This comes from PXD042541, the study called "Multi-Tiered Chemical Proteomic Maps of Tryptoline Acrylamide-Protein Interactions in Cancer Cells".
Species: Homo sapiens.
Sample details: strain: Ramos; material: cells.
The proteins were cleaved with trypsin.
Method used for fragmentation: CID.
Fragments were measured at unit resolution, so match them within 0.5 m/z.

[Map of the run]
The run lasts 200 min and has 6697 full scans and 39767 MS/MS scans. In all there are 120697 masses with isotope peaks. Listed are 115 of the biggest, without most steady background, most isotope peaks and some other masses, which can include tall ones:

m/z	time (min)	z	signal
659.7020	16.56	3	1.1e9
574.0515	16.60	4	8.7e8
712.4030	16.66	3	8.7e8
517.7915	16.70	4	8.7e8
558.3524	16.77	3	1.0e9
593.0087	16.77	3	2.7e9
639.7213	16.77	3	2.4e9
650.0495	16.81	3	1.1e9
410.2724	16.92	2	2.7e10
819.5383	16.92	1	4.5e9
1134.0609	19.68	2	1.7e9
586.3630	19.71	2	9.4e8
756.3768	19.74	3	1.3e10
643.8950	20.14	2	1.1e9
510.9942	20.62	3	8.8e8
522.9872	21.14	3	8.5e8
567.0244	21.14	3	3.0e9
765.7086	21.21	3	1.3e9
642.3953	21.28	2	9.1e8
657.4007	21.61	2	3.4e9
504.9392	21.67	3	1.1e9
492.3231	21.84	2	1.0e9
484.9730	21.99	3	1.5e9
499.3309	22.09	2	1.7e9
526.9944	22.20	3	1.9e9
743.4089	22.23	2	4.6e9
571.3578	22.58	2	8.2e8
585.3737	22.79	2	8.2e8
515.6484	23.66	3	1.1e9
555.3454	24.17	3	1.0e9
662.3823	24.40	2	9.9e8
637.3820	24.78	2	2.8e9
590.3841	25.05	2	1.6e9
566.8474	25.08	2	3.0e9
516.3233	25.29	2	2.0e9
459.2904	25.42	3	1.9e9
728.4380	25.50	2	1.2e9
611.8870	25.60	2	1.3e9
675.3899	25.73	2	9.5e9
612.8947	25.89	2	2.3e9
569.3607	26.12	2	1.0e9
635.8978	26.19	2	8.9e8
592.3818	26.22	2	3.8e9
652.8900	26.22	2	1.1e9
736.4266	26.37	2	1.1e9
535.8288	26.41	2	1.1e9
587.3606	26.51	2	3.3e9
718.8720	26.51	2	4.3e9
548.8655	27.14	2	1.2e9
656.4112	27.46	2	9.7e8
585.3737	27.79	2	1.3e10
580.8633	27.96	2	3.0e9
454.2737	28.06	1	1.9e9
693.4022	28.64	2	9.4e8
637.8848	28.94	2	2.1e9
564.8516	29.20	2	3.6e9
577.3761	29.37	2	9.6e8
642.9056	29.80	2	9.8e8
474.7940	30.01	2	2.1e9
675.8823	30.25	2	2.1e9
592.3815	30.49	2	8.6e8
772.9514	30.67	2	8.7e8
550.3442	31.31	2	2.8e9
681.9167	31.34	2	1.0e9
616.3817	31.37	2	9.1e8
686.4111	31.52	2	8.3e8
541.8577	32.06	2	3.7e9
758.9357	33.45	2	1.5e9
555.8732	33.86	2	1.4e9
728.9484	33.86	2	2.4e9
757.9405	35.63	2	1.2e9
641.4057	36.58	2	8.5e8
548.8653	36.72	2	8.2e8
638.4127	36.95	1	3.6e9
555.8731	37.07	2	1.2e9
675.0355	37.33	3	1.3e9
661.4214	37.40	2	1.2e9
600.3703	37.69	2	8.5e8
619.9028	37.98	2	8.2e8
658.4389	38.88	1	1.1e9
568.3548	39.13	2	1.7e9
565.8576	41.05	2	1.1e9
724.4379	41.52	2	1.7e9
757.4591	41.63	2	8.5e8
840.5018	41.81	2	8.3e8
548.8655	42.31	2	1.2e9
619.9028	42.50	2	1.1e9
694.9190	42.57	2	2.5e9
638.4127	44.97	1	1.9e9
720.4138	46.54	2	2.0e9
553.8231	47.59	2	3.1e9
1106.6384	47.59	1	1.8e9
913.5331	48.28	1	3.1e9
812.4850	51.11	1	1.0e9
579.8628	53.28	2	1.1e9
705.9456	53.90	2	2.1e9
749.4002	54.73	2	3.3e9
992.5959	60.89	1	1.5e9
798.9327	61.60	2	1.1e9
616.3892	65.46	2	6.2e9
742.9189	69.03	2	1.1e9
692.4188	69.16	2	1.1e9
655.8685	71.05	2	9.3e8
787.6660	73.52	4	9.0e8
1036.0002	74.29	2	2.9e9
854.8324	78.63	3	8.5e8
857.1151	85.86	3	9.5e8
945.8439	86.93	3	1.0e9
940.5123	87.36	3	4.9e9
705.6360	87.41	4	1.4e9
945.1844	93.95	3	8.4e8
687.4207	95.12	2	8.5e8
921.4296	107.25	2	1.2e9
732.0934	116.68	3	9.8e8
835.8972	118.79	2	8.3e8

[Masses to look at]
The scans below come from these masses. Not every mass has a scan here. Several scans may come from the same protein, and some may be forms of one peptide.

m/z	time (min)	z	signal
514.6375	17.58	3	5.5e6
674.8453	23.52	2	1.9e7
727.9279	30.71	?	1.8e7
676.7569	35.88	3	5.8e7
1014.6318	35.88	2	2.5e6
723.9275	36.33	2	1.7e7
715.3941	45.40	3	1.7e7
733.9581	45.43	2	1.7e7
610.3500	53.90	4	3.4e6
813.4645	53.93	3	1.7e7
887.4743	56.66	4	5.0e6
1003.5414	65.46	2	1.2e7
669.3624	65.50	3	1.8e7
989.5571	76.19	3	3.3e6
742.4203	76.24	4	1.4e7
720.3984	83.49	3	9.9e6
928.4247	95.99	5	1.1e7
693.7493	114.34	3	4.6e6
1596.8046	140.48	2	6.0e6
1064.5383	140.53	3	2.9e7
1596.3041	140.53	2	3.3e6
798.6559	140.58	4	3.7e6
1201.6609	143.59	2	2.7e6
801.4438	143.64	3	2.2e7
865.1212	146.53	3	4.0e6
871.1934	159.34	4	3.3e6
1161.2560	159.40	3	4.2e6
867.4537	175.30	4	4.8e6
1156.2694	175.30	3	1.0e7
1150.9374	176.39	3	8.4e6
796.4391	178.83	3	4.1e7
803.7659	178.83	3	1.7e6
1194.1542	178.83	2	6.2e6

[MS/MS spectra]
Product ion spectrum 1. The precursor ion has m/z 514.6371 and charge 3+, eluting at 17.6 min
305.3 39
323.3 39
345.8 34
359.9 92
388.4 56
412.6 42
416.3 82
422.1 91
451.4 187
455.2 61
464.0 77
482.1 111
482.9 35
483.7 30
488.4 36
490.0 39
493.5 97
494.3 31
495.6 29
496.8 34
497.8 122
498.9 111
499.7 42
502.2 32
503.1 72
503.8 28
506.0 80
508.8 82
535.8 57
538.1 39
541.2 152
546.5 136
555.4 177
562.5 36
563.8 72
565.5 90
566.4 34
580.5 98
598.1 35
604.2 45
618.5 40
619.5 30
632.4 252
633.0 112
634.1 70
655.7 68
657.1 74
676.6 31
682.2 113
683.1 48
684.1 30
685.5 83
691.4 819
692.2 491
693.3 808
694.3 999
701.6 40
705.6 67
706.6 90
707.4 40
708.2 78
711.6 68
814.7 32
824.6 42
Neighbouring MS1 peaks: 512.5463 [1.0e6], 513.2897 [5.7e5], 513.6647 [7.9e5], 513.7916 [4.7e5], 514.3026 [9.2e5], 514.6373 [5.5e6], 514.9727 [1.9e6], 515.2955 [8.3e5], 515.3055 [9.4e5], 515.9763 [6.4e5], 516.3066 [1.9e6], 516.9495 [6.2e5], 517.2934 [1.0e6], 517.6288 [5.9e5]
First choice: [+304.2071]-RQELMEK[+304.2071], firm
From: A-kinase anchor protein 8 (AKAP8, O43823)
Identified fragments: y3-17 = 694.3, y3-18 = 693.3, y1 = 451.4, y6^2+ = 541.2, b6^2+ = 546.5, b5^2+ = 482.1, y2 = 580.5, b3^2+ = 359.9, b4^2+ = 416.3, parent-18^3+ = 508.8, y4 = 824.6

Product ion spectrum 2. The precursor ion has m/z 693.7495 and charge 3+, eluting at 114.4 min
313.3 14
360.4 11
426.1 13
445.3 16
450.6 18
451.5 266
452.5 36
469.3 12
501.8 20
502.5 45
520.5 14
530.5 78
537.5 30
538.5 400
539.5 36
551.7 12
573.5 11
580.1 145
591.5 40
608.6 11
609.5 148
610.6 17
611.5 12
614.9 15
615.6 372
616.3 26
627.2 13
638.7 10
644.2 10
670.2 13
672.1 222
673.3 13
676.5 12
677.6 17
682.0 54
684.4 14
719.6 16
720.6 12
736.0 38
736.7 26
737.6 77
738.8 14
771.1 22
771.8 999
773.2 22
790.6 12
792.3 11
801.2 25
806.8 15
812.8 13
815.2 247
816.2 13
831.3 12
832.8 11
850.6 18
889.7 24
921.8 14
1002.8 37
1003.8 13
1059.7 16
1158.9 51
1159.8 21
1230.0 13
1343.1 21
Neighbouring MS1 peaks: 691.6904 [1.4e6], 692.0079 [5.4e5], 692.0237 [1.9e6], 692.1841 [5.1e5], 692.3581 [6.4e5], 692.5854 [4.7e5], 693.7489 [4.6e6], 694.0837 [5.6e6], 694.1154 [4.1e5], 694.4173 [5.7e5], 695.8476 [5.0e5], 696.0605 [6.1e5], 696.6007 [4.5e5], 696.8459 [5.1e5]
First choice: [+304.2071]-LEDQVIGVALQASK[+304.2071], firm
From: Glutamine and serine-rich protein 1 (QSER1, Q2KHR3)
Identified fragments: b12^2+ = 771.8, y2 = 538.5, b9^2+ = 615.6, y1 = 451.5, b13^2+ = 815.2, b10^2+ = 672.1, y3 = 609.5, b8^2+ = 580.1, y4 = 737.6, b8 = 1158.9, y3-18 = 591.5, b11^2+ = 736.0, y1 iso1 = 452.5, b5 = 889.7, b10 = 1343.1, b8 iso1 = 1159.8, y3 iso1 = 610.6

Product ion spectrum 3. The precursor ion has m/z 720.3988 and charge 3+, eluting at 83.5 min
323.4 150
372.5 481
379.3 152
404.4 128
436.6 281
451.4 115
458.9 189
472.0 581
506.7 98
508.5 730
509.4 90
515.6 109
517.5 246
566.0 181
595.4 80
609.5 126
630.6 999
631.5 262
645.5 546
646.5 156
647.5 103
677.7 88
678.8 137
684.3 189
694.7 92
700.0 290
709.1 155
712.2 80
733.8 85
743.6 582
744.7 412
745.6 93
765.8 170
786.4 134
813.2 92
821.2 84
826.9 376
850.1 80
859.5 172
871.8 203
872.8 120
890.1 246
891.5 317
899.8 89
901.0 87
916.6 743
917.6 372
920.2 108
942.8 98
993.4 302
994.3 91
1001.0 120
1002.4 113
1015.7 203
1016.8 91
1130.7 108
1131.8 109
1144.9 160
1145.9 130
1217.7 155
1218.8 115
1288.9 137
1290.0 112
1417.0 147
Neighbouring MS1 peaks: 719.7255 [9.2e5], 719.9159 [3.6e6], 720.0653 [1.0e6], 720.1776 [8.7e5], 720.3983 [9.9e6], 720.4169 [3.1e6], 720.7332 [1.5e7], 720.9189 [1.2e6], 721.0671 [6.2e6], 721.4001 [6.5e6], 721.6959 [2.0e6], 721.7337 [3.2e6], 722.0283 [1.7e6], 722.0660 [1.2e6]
First choice: [+304.2071]-VILIQASDVGDVHEGFR, firm
From: Gasdermin-A (GSDMA, Q96QA5)
Identified fragments: b3 = 630.6, y8 = 916.6, y4 = 508.5, b4 = 743.6, b6^2+ = 472.0, y5 = 645.5, b4^2+ = 372.5, b13^2+ = 826.9, y8 iso1 = 917.6, b14^2+ = 891.5, b16^2+ = 993.4, b3 iso1 = 631.5, b2 = 517.5, y9 = 1015.7, b5 = 871.8, y8^2+ = 458.9, y10^2+ = 566.0, y7 = 859.5, y14^2+ = 765.8, b8 = 1144.9, y5 iso1 = 646.5, y11 = 1217.7, y3 = 379.3, y5^2+ = 323.4, y12 = 1288.9, b8 iso1 = 1145.9, b1 = 404.4, y11^2+ = 609.5, b5 iso1 = 872.8, y11 iso1 = 1218.8, y12 iso1 = 1290.0, y10 = 1130.7, b6 = 942.8, y15-18^2+ = 813.2, y9 iso1 = 1016.8, y4 iso1 = 509.4

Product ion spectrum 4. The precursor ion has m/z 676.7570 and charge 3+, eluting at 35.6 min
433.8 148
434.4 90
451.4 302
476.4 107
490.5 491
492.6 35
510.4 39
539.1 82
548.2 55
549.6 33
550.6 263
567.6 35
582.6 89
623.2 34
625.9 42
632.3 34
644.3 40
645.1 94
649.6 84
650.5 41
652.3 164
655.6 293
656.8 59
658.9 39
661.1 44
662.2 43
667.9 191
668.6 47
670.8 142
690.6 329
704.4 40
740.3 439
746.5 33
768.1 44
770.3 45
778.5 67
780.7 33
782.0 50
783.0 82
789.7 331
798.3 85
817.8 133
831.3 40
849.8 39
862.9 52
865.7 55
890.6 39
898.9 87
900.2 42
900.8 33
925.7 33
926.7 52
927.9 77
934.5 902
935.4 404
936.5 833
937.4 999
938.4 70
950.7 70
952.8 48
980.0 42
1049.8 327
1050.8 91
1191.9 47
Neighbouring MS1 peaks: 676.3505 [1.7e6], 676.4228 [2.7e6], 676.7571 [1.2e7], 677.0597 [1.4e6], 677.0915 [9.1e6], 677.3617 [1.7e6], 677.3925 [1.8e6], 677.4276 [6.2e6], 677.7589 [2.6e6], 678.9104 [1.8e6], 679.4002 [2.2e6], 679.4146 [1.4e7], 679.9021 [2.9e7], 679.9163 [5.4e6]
First choice: [+304.2071]-EK[+304.2071]LPSSEVVK[+304.2071], firm
From: TRAF-interacting protein with FHA domain-containing protein A (TIFA, Q96CG3)
Identified fragments: b3^2+ = 490.5, b8^2+ = 740.3, b9^2+ = 789.7, b7^2+ = 690.6, y7 = 1049.8, y1 = 451.4, y2 = 550.6, y5^2+ or b2^2+ = 433.8, parent-18^3+ = 670.8, y7 iso1 = 1050.8, b1 = 434.4, b5^2+ = 582.6, y9^2+ = 798.3, y3 = 649.6, b4^2+ = 539.1, y4 = 778.5, y5 = 865.7, y6 = 952.8, y3 iso1 = 650.5

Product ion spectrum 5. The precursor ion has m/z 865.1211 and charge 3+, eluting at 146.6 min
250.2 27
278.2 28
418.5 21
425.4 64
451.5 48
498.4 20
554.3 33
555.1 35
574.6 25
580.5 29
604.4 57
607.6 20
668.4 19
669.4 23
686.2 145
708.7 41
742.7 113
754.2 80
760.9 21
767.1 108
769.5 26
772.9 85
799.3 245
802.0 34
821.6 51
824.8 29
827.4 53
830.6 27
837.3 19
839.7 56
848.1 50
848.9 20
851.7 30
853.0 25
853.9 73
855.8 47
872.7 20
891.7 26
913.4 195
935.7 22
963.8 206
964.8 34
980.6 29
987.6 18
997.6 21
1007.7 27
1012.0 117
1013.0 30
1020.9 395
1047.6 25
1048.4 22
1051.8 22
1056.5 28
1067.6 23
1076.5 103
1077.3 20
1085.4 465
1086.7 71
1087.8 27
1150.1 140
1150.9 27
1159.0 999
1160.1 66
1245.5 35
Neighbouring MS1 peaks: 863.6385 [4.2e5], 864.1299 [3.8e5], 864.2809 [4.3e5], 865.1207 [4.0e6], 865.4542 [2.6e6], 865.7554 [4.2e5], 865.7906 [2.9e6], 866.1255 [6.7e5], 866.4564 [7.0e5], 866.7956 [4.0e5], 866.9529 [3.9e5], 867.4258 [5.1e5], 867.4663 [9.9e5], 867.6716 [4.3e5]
First choice: NYFENTDILIYVIDSADRK[+304.2071], firm
From: ADP-ribosylation factor-like protein 3 (ARL3, P36405)
Identified fragments: y17^2+ = 1159.0, y16^2+ = 1085.4, y15^2+ = 1020.9, y11^2+ = 799.3, y14^2+ = 963.8, y13^2+ = 913.4, y9^2+ = 686.2, y17-17^2+ or y17-18^2+ = 1150.1, y15-18^2+ or y15-17^2+ = 1012.0, y10^2+ = 742.7, y17-18^3+ or y17-17^3+ = 767.1, y16-17^2+ or y16-18^2+ = 1076.5, y17^3+ = 772.9, b3 = 425.4, y1 = 451.5, y12^2+ = 855.8, b4 = 554.3, b2 = 278.2, a2 = 250.2, b6 = 769.5, b8 = 997.6, b5 = 668.4

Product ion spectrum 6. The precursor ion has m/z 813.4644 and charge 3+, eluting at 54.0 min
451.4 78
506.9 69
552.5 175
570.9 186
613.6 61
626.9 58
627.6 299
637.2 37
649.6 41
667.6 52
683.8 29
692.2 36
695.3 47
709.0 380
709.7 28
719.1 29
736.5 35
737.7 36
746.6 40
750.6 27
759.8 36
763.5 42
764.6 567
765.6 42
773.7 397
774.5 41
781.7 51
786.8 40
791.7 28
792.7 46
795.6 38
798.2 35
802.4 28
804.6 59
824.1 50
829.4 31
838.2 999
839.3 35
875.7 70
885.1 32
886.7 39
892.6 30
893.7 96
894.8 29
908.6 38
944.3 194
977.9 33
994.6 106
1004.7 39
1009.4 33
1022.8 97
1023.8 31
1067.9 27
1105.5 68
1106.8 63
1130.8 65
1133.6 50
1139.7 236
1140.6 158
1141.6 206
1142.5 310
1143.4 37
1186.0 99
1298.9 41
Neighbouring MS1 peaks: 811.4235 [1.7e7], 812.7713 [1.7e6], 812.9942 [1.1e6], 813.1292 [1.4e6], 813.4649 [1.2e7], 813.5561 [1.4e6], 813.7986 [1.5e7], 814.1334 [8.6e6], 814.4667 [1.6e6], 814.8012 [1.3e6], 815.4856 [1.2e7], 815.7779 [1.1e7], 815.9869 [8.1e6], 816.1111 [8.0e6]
First choice: [+304.2071]-K[+304.2071]QFQLYEEPDTK[+304.2071], firm
From: A-kinase anchor protein 8 (AKAP8, O43823)
Identified fragments: b8^2+ = 838.2, y4 = 764.6, b7^2+ = 773.7, b6^2+ = 709.0, b5^2+ = 627.6, b10^2+ = 944.3, b4^2+ = 570.9, y2 = 552.5, b11^2+ = 994.6, y7 = 1186.0, y6 = 1022.8, y5 = 893.7, y1 = 451.4, y5-18 = 875.7, y3 = 667.6, y4 iso1 = 765.6, y8 = 1298.9, y3-18 = 649.6, y4-18 = 746.6, b9^2+ = 886.7, b1 = 737.7, y6 iso1 = 1023.8, y5 iso1 = 894.8

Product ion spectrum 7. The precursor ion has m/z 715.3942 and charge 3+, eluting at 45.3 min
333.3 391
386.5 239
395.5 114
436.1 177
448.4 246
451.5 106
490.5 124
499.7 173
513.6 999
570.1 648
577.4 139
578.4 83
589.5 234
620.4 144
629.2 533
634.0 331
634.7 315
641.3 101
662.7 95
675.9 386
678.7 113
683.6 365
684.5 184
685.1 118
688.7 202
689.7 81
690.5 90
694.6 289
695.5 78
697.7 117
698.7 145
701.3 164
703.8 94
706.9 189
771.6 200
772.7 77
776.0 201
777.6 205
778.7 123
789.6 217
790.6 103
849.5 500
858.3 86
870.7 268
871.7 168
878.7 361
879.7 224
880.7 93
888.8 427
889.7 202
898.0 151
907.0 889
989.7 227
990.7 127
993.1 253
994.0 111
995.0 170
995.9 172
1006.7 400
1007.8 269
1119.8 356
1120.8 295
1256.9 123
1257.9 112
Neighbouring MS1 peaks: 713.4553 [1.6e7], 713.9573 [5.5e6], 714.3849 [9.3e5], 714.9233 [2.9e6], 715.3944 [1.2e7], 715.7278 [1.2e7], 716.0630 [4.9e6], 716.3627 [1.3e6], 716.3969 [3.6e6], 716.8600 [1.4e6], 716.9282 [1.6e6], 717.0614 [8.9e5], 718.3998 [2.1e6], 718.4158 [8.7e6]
First choice: [+304.2071]-GQVVTVHLQTSLEN[+0.9840]GTR, firm
From: Peptidyl-prolyl cis-trans isomerase FKBP8 (FKBP8, Q14318)
Identified fragments: b7^2+ = 513.6, b8^2+ = 570.1, y11^2+ = 629.2, b13^2+ = 849.5, b6 = 888.8, y9 = 1006.7, y3 = 333.3, y8 = 878.7, y10 = 1119.8, b9^2+ = 634.0, y10 iso1 = 1120.8, b6-18 = 870.7, y4 = 448.4, b3 = 589.5, y8 iso1 = 879.7, b5 = 789.6, y7 = 777.6, b4 = 688.7, b6 iso1 = 889.7, b5-18 = 771.6, y5 = 577.4, b2 = 490.5, y11 = 1256.9, y12^2+ = 678.7, y11 iso1 = 1257.9, b5 iso1 = 790.6, y6 = 690.5, b4 iso1 = 689.7

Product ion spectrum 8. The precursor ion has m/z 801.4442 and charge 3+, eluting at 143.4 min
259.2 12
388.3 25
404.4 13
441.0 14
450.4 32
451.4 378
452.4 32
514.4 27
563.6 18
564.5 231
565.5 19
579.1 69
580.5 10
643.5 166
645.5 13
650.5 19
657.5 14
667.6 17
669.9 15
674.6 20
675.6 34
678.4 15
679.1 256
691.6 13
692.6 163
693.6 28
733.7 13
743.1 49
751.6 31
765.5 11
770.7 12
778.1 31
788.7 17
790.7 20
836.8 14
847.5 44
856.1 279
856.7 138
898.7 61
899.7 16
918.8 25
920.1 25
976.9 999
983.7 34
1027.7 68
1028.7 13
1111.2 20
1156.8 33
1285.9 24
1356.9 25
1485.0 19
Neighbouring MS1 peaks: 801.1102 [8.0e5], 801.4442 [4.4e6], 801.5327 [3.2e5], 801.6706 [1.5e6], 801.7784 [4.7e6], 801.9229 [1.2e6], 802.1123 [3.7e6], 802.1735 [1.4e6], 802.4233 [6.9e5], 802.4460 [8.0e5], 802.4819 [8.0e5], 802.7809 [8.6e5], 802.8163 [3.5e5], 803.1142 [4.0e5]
First choice: [+304.2071]-VDMTFEEEAQLLQLK[+304.2071], firm
From: Peptidyl-prolyl cis-trans isomerase FKBP8 (FKBP8, Q14318)
Identified fragments: b14^2+ = 976.9, y1 = 451.4, b12^2+ = 856.1, b9^2+ = 679.1, y2 = 564.5, b8^2+ = 643.5, y3 = 692.6, b7^2+ = 579.1, b6 = 1027.7, b5 = 898.7, b10^2+ = 743.1, y3-17 = 675.6, b7 = 1156.8, y1 iso1 = 452.4, b4 = 751.6, y3 iso1 = 693.6, y5 = 918.8, b9 = 1356.9, b13^2+ = 920.1, b8 = 1285.9, y2 iso1 = 565.5, b3 = 650.5, b5 iso1 = 899.7, b1 = 404.4, b6 iso1 = 1028.7

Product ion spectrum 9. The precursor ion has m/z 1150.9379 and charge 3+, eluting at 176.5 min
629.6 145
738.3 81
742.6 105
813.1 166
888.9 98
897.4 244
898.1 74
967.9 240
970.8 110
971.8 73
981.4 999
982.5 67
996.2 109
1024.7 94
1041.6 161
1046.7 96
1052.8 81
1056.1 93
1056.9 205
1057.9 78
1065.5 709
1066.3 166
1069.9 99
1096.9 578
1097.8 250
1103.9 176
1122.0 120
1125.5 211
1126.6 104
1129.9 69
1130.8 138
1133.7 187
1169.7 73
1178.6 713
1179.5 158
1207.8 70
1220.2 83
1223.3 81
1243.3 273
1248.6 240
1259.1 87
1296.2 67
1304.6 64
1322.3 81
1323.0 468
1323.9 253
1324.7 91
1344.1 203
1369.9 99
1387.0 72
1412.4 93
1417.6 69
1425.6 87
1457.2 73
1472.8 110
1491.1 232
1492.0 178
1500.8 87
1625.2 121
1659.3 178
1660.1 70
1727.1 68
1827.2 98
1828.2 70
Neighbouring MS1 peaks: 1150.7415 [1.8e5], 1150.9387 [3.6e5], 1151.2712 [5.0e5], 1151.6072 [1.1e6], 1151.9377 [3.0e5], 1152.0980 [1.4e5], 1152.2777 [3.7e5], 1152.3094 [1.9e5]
First choice: [+304.2071]-EFLAAMEPEPAPAPAPEEWLDILGNGLLR, good
From: Peptidyl-prolyl cis-trans isomerase FKBP8 (FKBP8, Q14318)
Identified fragments: y18^2+ = 981.4, y22^2+ = 1178.6, y20^2+ = 1065.5, b7 = 1096.9, b9 = 1323.0, b9 iso1 = 1323.9, b7 iso1 = 1097.8, y16^2+ = 897.4, b6 = 967.9, b11 = 1491.1, y25^2+ = 1344.1, b11 iso1 = 1492.0, y14^2+ = 813.1, y6 = 629.6, y14 = 1625.2, y9 = 970.8, y7 = 742.6, b15 = 1827.2, y9 iso1 = 971.8, b15 iso1 = 1828.2, y21^2+ = 1129.9

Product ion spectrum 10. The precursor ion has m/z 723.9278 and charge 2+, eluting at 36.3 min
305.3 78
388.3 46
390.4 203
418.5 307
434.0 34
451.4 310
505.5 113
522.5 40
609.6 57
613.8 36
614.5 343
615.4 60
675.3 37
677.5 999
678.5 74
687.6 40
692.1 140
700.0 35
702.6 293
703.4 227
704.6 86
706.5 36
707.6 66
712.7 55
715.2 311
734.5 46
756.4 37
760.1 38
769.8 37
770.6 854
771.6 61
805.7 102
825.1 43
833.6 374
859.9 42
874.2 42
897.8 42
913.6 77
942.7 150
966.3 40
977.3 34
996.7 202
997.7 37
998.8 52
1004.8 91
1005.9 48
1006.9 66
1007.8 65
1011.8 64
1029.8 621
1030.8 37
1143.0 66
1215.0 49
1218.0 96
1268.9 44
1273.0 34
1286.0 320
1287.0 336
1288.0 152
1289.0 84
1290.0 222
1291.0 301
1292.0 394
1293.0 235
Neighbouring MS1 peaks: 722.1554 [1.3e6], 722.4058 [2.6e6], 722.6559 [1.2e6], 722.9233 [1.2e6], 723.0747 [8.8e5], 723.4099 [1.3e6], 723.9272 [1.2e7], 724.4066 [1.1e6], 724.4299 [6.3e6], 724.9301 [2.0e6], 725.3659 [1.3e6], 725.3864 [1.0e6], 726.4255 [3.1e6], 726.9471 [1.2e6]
First choice: [+304.2071]-ISGDGVYK[+304.2071], firm
From: Peptide chain release factor 1, mitochondrial (MTRF1, O75570)
Identified fragments: b4 = 677.5, y4 = 770.6, y7 = 1029.8, b6 = 833.6, y2 = 614.5, parent-18^2+ = 715.2, y1 = 451.4, b1 = 418.5, a1 = 390.4, b7 = 996.7, y6 = 942.7, b2 = 505.5, a6 = 805.7, b4 iso1 = 678.5, y7-18 = 1011.8, y4 iso1 = 771.6, y2 iso1 = 615.4, b5 = 734.5, b7 iso1 = 997.7, y7 iso1 = 1030.8, a5 = 706.5

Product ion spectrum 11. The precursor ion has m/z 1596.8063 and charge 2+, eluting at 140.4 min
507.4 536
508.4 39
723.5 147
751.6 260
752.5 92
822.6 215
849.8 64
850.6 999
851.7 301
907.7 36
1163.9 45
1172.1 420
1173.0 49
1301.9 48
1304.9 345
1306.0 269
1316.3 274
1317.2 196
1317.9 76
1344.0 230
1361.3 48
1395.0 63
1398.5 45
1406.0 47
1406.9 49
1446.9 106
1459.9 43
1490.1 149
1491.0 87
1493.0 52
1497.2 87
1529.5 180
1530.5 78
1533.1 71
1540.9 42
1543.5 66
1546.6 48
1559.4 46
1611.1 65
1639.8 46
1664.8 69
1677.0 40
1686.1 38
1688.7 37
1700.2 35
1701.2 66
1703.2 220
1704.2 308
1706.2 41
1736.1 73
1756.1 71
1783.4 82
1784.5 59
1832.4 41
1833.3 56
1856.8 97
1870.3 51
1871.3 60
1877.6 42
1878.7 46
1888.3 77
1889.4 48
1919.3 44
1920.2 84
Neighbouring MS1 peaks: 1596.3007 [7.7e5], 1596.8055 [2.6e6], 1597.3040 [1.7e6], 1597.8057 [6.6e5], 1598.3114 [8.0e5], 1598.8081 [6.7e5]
First choice: [+304.2071]-SDPFVPPAASSEPLSTPWNELNYVGGR isolated at M+1, good
From: A-kinase anchor protein 8 (AKAP8, O43823)
Identified fragments: b5 = 850.6, b2 = 507.4, y11 = 1304.9, b5 iso1 = 851.7, y11 iso1 = 1306.0, b4 = 751.6, y15 = 1703.2, a5 = 822.6, b12 = 1490.1, a4 = 723.5, b4 iso1 = 752.5, b12 iso1 = 1491.0, b16 = 1888.3, b16-18 iso1 = 1871.3, y13 = 1493.0, b16-18 = 1870.3, y12 iso1 = 1406.9, b16 iso1 = 1889.4, y12 = 1406.0, y17 = 1919.3, b2 iso1 = 508.4, y15-17 = 1686.1, y8 = 907.7, b14 = 1700.2

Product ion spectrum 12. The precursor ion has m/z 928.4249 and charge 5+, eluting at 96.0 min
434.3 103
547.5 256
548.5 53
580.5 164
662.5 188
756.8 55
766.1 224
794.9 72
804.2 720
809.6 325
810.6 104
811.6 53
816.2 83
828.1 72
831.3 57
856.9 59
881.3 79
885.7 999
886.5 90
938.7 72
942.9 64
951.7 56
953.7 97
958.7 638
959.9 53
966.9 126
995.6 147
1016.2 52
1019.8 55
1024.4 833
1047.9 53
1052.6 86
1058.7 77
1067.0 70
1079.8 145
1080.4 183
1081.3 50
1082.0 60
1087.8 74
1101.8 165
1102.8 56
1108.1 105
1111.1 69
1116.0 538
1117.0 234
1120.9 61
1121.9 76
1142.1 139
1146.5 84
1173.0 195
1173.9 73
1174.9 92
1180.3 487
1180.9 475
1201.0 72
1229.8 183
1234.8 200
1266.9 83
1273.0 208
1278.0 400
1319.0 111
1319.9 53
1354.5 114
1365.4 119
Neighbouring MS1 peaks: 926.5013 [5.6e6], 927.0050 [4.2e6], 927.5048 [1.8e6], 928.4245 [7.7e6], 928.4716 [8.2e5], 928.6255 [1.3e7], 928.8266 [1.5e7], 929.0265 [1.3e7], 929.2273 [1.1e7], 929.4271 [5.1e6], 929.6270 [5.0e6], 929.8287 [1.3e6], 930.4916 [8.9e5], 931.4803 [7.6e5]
First choice: [+304.2071]-FQPFESYDSRPC[+57.0215]LPEHNPYRPSYSYDYEFDLGSDR, good
From: A-kinase anchor protein 8 (AKAP8, O43823)
Identified fragments: b17^3+ = 804.2, b26^3+ = 1180.3, y7 = 809.6, y5 = 547.5, y6 = 662.5, b2 = 580.5, b15^2+ = 1079.8, b13^2+ = 966.9, y22^2+ = 1354.5, y7 iso1 = 810.6, y4 = 434.3, b5 = 953.7, y8 = 938.7, y5 iso1 = 548.5

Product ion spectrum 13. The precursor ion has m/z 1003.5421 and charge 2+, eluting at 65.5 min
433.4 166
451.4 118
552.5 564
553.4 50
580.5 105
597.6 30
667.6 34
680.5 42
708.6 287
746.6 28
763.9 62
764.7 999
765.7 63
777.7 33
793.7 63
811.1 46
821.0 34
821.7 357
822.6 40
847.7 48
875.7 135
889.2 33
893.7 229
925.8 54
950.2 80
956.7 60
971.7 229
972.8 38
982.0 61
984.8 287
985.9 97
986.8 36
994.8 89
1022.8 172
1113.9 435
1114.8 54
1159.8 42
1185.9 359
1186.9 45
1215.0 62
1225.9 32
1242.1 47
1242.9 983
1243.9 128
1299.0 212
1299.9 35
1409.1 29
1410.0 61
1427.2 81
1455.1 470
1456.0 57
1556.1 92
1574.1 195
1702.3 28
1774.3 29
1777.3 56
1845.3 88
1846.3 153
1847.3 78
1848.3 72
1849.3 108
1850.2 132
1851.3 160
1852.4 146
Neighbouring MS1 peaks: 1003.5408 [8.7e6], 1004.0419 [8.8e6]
Against scan 6, the neutral mass is about 432.30 Da lighter. Shared peaks include scan 6's y1, y3, y4, y5, y6, y7 and y8.
First choice: [+304.2071]-QFQLYEEPDTK[+304.2071], firm
From: A-kinase anchor protein 8 (AKAP8, O43823)
Identified fragments: y4 = 764.7, b7 = 1242.9, y2 or a2 = 552.5, b9 = 1455.1, b6 = 1113.9, y7 = 1185.9, b4 = 821.7, b5 = 984.8, b3 = 708.6, y5 = 893.7, y8 = 1299.0, y10 = 1574.1, y6 = 1022.8, b1 = 433.4, y5-18 = 875.7, b7 iso1 = 1243.9, y1 = 451.4, b2 = 580.5, b5 iso1 = 985.9, b10 = 1556.1, parent-18^2+ = 994.8, y9 = 1427.2, a4 = 793.7, y4 iso1 = 765.7, a7 = 1215.0, y9-17 = 1410.0, a5 = 956.7, b9 iso1 = 1456.0, b6 iso1 = 1114.8, y7 iso1 = 1186.9, a3 = 680.5, b4 iso1 = 822.6, y8 iso1 = 1299.9, y3 = 667.6, b7-17 = 1225.9, y9-18 = 1409.1, y4-18 = 746.6

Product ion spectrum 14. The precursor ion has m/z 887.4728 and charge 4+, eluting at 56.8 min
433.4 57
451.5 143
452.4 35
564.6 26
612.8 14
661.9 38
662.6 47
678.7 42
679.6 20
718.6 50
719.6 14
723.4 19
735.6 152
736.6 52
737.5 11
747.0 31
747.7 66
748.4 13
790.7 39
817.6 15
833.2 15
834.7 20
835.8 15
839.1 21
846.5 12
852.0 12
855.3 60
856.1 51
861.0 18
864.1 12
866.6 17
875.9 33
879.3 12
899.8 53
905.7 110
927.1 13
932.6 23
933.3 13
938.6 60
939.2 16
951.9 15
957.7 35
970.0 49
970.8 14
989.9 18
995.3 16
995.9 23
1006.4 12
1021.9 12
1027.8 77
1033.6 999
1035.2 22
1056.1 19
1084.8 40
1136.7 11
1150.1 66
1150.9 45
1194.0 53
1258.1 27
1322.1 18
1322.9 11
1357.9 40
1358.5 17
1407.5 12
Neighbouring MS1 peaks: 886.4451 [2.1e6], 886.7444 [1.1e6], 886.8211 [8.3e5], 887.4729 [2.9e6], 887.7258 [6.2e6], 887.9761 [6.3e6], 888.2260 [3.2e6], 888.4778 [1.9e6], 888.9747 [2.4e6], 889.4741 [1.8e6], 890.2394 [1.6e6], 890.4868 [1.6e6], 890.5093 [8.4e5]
First choice: unknown

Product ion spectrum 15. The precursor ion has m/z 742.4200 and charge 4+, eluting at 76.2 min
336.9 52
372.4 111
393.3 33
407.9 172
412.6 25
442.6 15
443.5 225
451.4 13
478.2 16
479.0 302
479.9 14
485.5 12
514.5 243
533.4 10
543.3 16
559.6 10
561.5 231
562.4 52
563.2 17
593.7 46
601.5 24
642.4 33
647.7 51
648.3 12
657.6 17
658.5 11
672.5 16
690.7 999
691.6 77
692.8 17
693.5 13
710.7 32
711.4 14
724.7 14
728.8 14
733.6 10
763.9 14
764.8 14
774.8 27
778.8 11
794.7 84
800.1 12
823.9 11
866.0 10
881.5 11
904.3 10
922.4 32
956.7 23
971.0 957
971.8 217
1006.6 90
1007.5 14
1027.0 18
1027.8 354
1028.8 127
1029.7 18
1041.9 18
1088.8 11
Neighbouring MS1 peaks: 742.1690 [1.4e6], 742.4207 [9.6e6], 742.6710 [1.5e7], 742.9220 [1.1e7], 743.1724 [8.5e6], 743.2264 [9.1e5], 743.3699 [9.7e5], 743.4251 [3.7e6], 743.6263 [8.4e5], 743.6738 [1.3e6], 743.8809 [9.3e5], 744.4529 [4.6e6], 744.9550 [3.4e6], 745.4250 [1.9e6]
First choice: [+304.2071]-GAPAAAAAAAPPPTPAPPPPPAPVAAAAPAR, good
From: Sterile alpha motif domain-containing protein 1 (SAMD1, Q6SPF0)
Identified fragments: y15^2+ = 690.7, y21^2+ = 971.0, b10 or b21-18^2+ = 1027.8, b9^2+ = 479.0, b10^2+ = 514.5, b8^2+ = 443.5, b7^2+ = 407.9, b6^2+ = 372.4, b16^2+ = 794.7, b5^2+ = 336.9, y13^2+ = 593.7, y20^2+ = 922.4, y17^2+ = 774.8, y9^2+ = 412.6, b4 = 601.5, b9 = 956.7

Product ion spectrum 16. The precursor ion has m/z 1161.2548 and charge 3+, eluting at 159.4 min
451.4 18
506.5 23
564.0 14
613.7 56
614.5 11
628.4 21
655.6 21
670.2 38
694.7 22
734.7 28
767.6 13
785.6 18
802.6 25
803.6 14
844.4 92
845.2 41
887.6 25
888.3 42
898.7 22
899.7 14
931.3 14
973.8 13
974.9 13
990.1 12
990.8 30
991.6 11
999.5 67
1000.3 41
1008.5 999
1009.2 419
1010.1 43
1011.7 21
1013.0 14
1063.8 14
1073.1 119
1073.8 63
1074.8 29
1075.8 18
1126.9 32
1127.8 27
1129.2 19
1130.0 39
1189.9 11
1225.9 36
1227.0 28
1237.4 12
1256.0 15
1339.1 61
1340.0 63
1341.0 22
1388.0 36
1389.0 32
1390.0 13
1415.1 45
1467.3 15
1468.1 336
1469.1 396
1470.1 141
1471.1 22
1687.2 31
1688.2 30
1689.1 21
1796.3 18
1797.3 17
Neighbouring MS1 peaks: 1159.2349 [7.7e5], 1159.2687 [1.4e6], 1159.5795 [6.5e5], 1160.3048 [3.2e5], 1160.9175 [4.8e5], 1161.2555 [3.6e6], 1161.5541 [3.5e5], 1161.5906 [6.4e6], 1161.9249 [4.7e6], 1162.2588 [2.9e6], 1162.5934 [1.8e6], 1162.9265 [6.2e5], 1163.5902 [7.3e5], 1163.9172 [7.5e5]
First choice: [+304.2071]-TDYTLLDVLEPGSSPSDPTDTGNFGFK[+304.2071], firm
From: Gasdermin-A (GSDMA, Q96QA5)
Identified fragments: b10 = 1468.1, y13^2+ = 844.4, b9 iso1 = 1340.0, b9 = 1339.1, b9^2+ = 670.2, b8 = 1225.9, y10 = 1388.0, b7 = 1126.9, y10 iso1 = 1389.0, y13 = 1687.2, y13 iso1 = 1688.2, b16^2+ = 990.8, b8 iso1 = 1227.0, b10^2+ = 734.7, b7 iso1 = 1127.8, y4 = 802.6, y10^2+ = 694.7, y3 = 655.6, b6 = 1011.7, y4 iso1 = 803.6, y6 = 973.8, y8 = 1189.9

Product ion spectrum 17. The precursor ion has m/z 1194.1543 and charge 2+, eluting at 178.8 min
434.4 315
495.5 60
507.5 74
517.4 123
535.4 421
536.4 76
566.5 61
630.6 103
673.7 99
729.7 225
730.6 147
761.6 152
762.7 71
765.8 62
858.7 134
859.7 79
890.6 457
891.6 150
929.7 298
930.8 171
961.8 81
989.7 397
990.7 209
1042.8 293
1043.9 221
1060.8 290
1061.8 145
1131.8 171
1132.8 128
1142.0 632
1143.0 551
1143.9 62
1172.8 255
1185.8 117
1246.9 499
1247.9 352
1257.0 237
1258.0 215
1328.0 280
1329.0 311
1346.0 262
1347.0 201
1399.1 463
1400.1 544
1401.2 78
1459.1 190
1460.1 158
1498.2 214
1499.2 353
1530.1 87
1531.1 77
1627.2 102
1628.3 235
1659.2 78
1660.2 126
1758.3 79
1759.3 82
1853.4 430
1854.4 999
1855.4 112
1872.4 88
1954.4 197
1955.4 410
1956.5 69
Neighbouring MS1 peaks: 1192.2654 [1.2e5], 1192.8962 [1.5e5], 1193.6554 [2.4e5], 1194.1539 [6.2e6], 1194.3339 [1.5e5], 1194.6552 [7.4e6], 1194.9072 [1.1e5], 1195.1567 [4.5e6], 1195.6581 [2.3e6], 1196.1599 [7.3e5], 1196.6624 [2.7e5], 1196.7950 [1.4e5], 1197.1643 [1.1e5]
First choice: [+304.2071]-ETPEEVAADVLAEVITAAVR, firm
From: A-kinase anchor protein 8 (AKAP8, O43823)
Identified fragments: y11 = 1142.0, y11 iso1 = 1143.0, b9 = 1246.9, y14 = 1399.1, b5 = 890.6, y18 = 1853.4, b2 = 535.4, b6 = 989.7, b9 iso1 = 1247.9, b1 = 434.4, y9 = 929.7, y10 = 1042.8, b7 = 1060.8, y13 = 1328.0, b10 = 1346.0, y12 = 1257.0, y7 = 729.7, y10 iso1 = 1043.9, y12 iso1 = 1258.0, y15 = 1498.2, b6 iso1 = 990.7, b10 iso1 = 1347.0, y19 or b16-18 = 1954.4, b11 = 1459.1, y9 iso1 = 930.8, b8 = 1131.8, b11 iso1 = 1460.1, b4 = 761.6, b5 iso1 = 891.6, b7 iso1 = 1061.8, y8 = 858.7, b8 iso1 = 1132.8, b2-18 or y5 = 517.4, y6 = 630.6, y16 = 1627.2, b12 = 1530.1, b14 iso1 = 1759.3, a6 = 961.8, b14 = 1758.3, y8 iso1 = 859.7, b13 = 1659.2, b12 iso1 = 1531.1, b2 iso1 = 536.4, a2 = 507.5, b4 iso1 = 762.7

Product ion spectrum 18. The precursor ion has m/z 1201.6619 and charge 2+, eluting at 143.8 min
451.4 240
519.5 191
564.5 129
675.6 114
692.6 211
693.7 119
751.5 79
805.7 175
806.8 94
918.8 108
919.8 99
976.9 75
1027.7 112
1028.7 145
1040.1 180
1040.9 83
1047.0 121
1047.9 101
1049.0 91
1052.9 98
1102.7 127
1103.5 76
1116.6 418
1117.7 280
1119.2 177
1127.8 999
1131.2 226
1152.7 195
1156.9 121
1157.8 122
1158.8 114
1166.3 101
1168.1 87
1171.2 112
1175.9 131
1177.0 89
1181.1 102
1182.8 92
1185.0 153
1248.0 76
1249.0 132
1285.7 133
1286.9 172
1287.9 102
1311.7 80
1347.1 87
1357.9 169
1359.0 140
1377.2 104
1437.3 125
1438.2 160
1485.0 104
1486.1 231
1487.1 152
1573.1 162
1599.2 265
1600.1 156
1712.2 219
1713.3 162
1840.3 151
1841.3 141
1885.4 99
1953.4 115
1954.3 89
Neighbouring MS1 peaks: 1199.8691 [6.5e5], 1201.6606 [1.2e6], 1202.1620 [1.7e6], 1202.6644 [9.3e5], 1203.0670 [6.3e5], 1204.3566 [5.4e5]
The same neutral mass as scan 8, at another charge and at about the same time. Recurring here: scan 8's b4, b6, b8, b14^2+, y1, y2, y3 and y5.
First choice: [+304.2071]-VDMTFEEEAQLLQLK[+304.2071], firm
From: Peptidyl-prolyl cis-trans isomerase FKBP8 (FKBP8, Q14318)
Identified fragments: y1 = 451.4, y3 = 692.6, b2 = 519.5, y4 = 805.7, y9-18 = 1357.9, b8 = 1285.7, y2 = 564.5, y3 iso1 = 693.7, y3-17 = 675.6, b6 = 1027.7, y5 = 918.8, y4 iso1 = 806.8, b4 = 751.5, b14^2+ = 976.9

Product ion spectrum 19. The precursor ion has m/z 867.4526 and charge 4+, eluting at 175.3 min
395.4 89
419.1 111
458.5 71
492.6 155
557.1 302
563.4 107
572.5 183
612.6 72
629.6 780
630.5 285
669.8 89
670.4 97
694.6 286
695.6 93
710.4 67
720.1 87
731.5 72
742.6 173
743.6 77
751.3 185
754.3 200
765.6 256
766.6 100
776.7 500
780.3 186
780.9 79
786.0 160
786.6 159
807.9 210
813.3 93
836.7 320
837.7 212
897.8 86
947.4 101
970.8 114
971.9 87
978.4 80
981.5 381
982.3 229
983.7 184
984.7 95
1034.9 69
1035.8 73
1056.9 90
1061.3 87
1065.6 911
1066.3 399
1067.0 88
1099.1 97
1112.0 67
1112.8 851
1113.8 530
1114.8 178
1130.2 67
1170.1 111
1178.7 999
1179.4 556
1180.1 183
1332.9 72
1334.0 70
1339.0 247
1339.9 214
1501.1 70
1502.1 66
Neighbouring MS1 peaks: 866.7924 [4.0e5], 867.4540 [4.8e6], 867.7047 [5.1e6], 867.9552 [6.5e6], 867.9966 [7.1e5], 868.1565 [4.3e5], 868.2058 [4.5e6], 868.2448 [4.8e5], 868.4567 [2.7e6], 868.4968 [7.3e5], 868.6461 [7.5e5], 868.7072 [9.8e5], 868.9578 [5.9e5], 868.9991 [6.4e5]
Compared with scan 9, the neutral mass is about 15.99 Da heavier. The peaks in common include scan 9's y6, y7, y9 and y14^2+. Shifted by that mass: that scan's b6 to 983.7, b7 to 1112.8, b9 to 1339.0.
First choice: [+304.2071]-EFLAAM[+15.9949]EPEPAPAPAPEEWLDILGNGLLR, good
From: Peptidyl-prolyl cis-trans isomerase FKBP8 (FKBP8, Q14318)
Identified fragments: b7 = 1112.8, y6 = 629.6, b7 iso1 = 1113.8, b5 = 836.7, b7^2+ = 557.1, b3 = 694.6, y6 iso1 = 630.5, b4 = 765.6, b9 = 1339.0, b9 iso1 = 1339.9, b6 = 983.7, y5 = 572.5, y7 = 742.6, b6^2+ = 492.6, y9 = 970.8, b5^2+ = 419.1, b2-18 = 563.4, b4 iso1 = 766.6, b6 iso1 = 984.7, b3 iso1 = 695.6, y14^2+ = 813.3, y9 iso1 = 971.9, y7 iso1 = 743.6, y6-17 = 612.6, y4 = 458.5

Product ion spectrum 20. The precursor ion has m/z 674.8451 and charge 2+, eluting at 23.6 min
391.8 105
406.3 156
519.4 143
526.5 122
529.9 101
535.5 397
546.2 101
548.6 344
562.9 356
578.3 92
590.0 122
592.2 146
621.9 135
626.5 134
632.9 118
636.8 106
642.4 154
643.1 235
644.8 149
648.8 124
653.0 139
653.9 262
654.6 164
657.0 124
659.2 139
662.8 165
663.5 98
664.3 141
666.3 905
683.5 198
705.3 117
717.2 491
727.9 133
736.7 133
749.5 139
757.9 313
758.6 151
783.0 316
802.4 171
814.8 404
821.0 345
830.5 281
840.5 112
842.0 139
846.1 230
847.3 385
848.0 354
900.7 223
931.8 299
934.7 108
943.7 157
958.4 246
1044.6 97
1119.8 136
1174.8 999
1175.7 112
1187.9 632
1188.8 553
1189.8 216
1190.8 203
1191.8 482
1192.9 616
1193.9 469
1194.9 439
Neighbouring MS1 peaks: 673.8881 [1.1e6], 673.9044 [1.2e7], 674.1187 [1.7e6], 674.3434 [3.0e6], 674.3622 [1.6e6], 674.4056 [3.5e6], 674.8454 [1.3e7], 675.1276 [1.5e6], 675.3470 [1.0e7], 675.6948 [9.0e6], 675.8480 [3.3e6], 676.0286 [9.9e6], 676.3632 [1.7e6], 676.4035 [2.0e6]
First choice: [+304.2071]-TYNFTQDR, good
From: Peptide chain release factor 1, mitochondrial (MTRF1, O75570)
Identified fragments: b7 = 1174.8, b5 = 931.8, b4 = 830.5, b3 = 683.5, y7 = 943.7, b1 = 406.3, y4 = 519.4, b7 iso1 = 1175.7

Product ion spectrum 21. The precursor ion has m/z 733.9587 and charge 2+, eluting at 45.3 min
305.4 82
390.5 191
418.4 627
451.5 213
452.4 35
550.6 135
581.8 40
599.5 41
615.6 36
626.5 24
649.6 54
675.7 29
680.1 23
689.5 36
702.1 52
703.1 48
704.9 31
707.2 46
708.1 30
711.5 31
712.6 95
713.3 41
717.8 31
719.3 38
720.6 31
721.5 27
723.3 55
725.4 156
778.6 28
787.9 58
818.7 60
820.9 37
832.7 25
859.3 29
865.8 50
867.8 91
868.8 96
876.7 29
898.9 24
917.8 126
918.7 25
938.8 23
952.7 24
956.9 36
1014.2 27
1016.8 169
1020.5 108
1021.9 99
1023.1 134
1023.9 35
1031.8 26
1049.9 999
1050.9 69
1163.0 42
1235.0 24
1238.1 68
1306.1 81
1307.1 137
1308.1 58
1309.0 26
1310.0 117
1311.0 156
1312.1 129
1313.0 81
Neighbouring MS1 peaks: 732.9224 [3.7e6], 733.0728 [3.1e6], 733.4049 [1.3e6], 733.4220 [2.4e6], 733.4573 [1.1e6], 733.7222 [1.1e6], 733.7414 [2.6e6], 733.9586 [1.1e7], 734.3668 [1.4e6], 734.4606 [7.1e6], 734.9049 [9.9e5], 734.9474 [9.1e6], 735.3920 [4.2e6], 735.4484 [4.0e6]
Compared with scan 4, this peptide measures about 561.35 Da lighter. Shared peaks include that scan's y1, y2, y3, y4, y5, y6 and y7.
First choice: [+304.2071]-LPSSEVVK[+304.2071], firm
From: TRAF-interacting protein with FHA domain-containing protein A (TIFA, Q96CG3)
Identified fragments: y7 = 1049.9, b1 = 418.4, y1 = 451.5, a1 = 390.5, b7 = 1016.8, parent-18^2+ = 725.4, y2 = 550.6, b6 = 917.8, y7 iso1 = 1050.9, b5 = 818.7, y3 = 649.6, y5 = 865.8, b4 = 689.5, y1 iso1 = 452.4, y4 = 778.6, y7-18 = 1031.8, b6 iso1 = 918.7, y6 = 952.7

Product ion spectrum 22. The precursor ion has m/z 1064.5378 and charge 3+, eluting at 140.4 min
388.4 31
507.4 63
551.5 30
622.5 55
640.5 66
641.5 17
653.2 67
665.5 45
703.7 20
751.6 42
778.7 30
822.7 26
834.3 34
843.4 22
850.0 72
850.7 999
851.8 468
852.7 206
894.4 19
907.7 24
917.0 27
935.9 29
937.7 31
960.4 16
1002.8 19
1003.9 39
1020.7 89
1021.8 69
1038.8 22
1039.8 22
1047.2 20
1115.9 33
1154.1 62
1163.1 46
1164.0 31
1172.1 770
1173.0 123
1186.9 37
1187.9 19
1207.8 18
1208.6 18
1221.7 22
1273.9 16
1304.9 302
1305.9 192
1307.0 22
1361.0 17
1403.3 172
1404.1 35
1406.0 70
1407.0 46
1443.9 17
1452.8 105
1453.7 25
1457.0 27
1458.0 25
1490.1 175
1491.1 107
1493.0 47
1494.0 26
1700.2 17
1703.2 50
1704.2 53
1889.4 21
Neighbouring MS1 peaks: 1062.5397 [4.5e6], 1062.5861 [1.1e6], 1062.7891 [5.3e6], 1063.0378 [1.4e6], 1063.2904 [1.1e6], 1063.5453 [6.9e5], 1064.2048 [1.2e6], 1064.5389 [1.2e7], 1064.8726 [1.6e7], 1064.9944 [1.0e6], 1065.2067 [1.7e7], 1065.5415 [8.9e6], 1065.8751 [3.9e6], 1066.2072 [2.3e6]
First choice: [+304.2071]-SDPFVPPAASSEPLSTPWNELNYVGGR, firm
From: A-kinase anchor protein 8 (AKAP8, O43823)
Identified fragments: b5 or b14^2+ = 850.7, y11 = 1304.9, y11 iso1 = 1305.9, b12 = 1490.1, b12 iso1 = 1491.1, y12 = 1406.0, y11^2+ = 653.2, b2 = 507.4, y15 iso1 = 1704.2, y15 = 1703.2, y13 = 1493.0, y12 iso1 = 1407.0, y6 = 665.5, b4 = 751.6, b9 = 1186.9, b8 = 1115.9, y4 = 388.4, y5 = 551.5, y7 = 778.7, b16-18^2+ = 935.9, a5 = 822.7, y13 iso1 = 1494.0, y8 = 907.7, b9 iso1 = 1187.9, y10 = 1207.8, b14 = 1700.2, b11 = 1361.0, b10 = 1273.9

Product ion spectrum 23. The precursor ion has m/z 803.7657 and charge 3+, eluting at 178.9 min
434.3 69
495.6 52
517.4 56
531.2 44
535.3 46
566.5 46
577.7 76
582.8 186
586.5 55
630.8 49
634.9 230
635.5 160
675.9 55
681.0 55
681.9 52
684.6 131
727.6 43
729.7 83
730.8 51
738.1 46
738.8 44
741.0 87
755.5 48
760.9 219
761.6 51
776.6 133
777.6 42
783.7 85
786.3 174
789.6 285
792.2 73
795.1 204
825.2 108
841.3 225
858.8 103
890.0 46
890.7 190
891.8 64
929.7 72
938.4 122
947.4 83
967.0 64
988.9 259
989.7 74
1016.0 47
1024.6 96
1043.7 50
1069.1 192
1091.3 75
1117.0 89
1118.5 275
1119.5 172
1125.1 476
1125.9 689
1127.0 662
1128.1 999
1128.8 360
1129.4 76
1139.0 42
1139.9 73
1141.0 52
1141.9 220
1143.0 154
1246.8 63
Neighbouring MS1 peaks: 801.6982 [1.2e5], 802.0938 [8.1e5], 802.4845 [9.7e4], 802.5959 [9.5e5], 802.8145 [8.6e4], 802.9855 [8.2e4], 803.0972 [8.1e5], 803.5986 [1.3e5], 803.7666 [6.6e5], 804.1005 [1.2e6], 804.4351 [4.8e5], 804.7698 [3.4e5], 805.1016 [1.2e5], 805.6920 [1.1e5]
Relative to scan 17, the neutral mass is about 21.98 Da heavier. Recurring here: that scan's b1, b4, y7, y8, y9 and y11.
First choice: [+304.2071]-ETPEEVAADVLAEVITAAVR with a sodium ion in place of a proton (+21.982 Da); the site is not settled, good
From: A-kinase anchor protein 8 (AKAP8, O43823)
Identified fragments: b19^2+ = 1118.5, y19^2+ or b16-18^2+ = 988.9, b13^2+ = 841.3, y11 = 1141.9, y15^2+ = 760.9, b5 or b14^2+ = 890.7, y11 iso1 = 1143.0, b12^2+ = 776.6, b10^2+ = 684.6, y18^2+ or b15-18^2+ = 938.4, y16^2+ = 825.2, y8 = 858.8, b11^2+ = 741.0, y7 = 729.7, b15^2+ = 947.4, y9 = 929.7, b1 = 434.3, y7 iso1 = 730.8, b4 = 761.6, y17^2+ = 890.0

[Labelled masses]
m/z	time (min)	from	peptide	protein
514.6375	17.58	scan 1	[+304.2071]-RQELMEK[+304.2071]	AKAP8
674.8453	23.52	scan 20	[+304.2071]-TYNFTQDR	MTRF1
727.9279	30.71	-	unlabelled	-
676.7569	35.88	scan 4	[+304.2071]-EK[+304.2071]LPSSEVVK[+304.2071]	TIFA
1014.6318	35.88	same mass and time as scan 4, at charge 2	[+304.2071]-EK[+304.2071]LPSSEVVK[+304.2071]	TIFA
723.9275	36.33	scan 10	[+304.2071]-ISGDGVYK[+304.2071]	MTRF1
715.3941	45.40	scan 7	[+304.2071]-GQVVTVHLQTSLEN[+0.9840]GTR	FKBP8
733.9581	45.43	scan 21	[+304.2071]-LPSSEVVK[+304.2071]	TIFA
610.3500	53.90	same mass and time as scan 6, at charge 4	[+304.2071]-K[+304.2071]QFQLYEEPDTK[+304.2071]	AKAP8
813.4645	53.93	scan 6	[+304.2071]-K[+304.2071]QFQLYEEPDTK[+304.2071]	AKAP8
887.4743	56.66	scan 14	unlabelled	-
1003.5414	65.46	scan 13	[+304.2071]-QFQLYEEPDTK[+304.2071]	AKAP8
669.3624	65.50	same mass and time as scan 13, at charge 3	[+304.2071]-QFQLYEEPDTK[+304.2071]	AKAP8
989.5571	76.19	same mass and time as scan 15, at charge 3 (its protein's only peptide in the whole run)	[+304.2071]-GAPAAAAAAAPPPTPAPPPPPAPVAAAAPAR	SAMD1 (rests on one peptide)
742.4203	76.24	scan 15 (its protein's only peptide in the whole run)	[+304.2071]-GAPAAAAAAAPPPTPAPPPPPAPVAAAAPAR	SAMD1 (rests on one peptide)
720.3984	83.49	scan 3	[+304.2071]-VILIQASDVGDVHEGFR	GSDMA
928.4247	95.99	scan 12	[+304.2071]-FQPFESYDSRPC[+57.0215]LPEHNPYRPSYSYDYEFDLGSDR	AKAP8
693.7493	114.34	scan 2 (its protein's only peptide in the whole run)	[+304.2071]-LEDQVIGVALQASK[+304.2071]	QSER1 (rests on one peptide)
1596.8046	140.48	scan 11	[+304.2071]-SDPFVPPAASSEPLSTPWNELNYVGGR isolated at M+1	AKAP8
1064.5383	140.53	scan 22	[+304.2071]-SDPFVPPAASSEPLSTPWNELNYVGGR	AKAP8
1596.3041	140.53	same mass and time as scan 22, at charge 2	[+304.2071]-SDPFVPPAASSEPLSTPWNELNYVGGR	AKAP8
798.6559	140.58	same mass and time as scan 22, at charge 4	[+304.2071]-SDPFVPPAASSEPLSTPWNELNYVGGR	AKAP8
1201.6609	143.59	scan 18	[+304.2071]-VDMTFEEEAQLLQLK[+304.2071]	FKBP8
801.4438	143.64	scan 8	[+304.2071]-VDMTFEEEAQLLQLK[+304.2071]	FKBP8
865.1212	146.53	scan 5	NYFENTDILIYVIDSADRK[+304.2071]	ARL3
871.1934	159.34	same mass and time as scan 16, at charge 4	[+304.2071]-TDYTLLDVLEPGSSPSDPTDTGNFGFK[+304.2071]	GSDMA
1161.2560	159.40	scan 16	[+304.2071]-TDYTLLDVLEPGSSPSDPTDTGNFGFK[+304.2071]	GSDMA
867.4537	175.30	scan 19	[+304.2071]-EFLAAM[+15.9949]EPEPAPAPAPEEWLDILGNGLLR	FKBP8
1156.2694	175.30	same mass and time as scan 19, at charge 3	[+304.2071]-EFLAAM[+15.9949]EPEPAPAPAPEEWLDILGNGLLR	FKBP8
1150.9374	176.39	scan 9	[+304.2071]-EFLAAMEPEPAPAPAPEEWLDILGNGLLR	FKBP8
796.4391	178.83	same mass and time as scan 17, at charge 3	[+304.2071]-ETPEEVAADVLAEVITAAVR	AKAP8
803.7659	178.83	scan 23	[+304.2071]-ETPEEVAADVLAEVITAAVR plus a sodium ion in place of a proton (+21.982 Da), site not determined	AKAP8
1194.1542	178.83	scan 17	[+304.2071]-ETPEEVAADVLAEVITAAVR	AKAP8

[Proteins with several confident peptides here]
- Scans 1, 6, 11, 12, 13, 17, 22 and 23: 6 peptides of A-kinase anchor protein 8 (AKAP8, O43823). These scans cover residues 128-162, 207-233, 306-317, 448-454 and 568-587 of its 692 residues.
- Scans 3 and 16: 2 peptides of Gasdermin-A (GSDMA, Q96QA5). These scans cover residues 56-82 and 242-258 of its 445 residues.
- Scans 4 and 21: 2 peptides of TRAF-interacting protein with FHA domain-containing protein A (TIFA, Q96CG3). These scans cover residues 39-48 of its 184 residues.
- Scans 7, 8, 9, 18 and 19: 3 peptides of Peptidyl-prolyl cis-trans isomerase FKBP8 (FKBP8, Q14318). These scans cover residues 75-103, 120-136 and 257-271 of its 412 residues.
- Scans 10 and 20: 2 peptides of Peptide chain release factor 1, mitochondrial (MTRF1, O75570). These scans cover residues 242-249 and 387-394 of its 445 residues.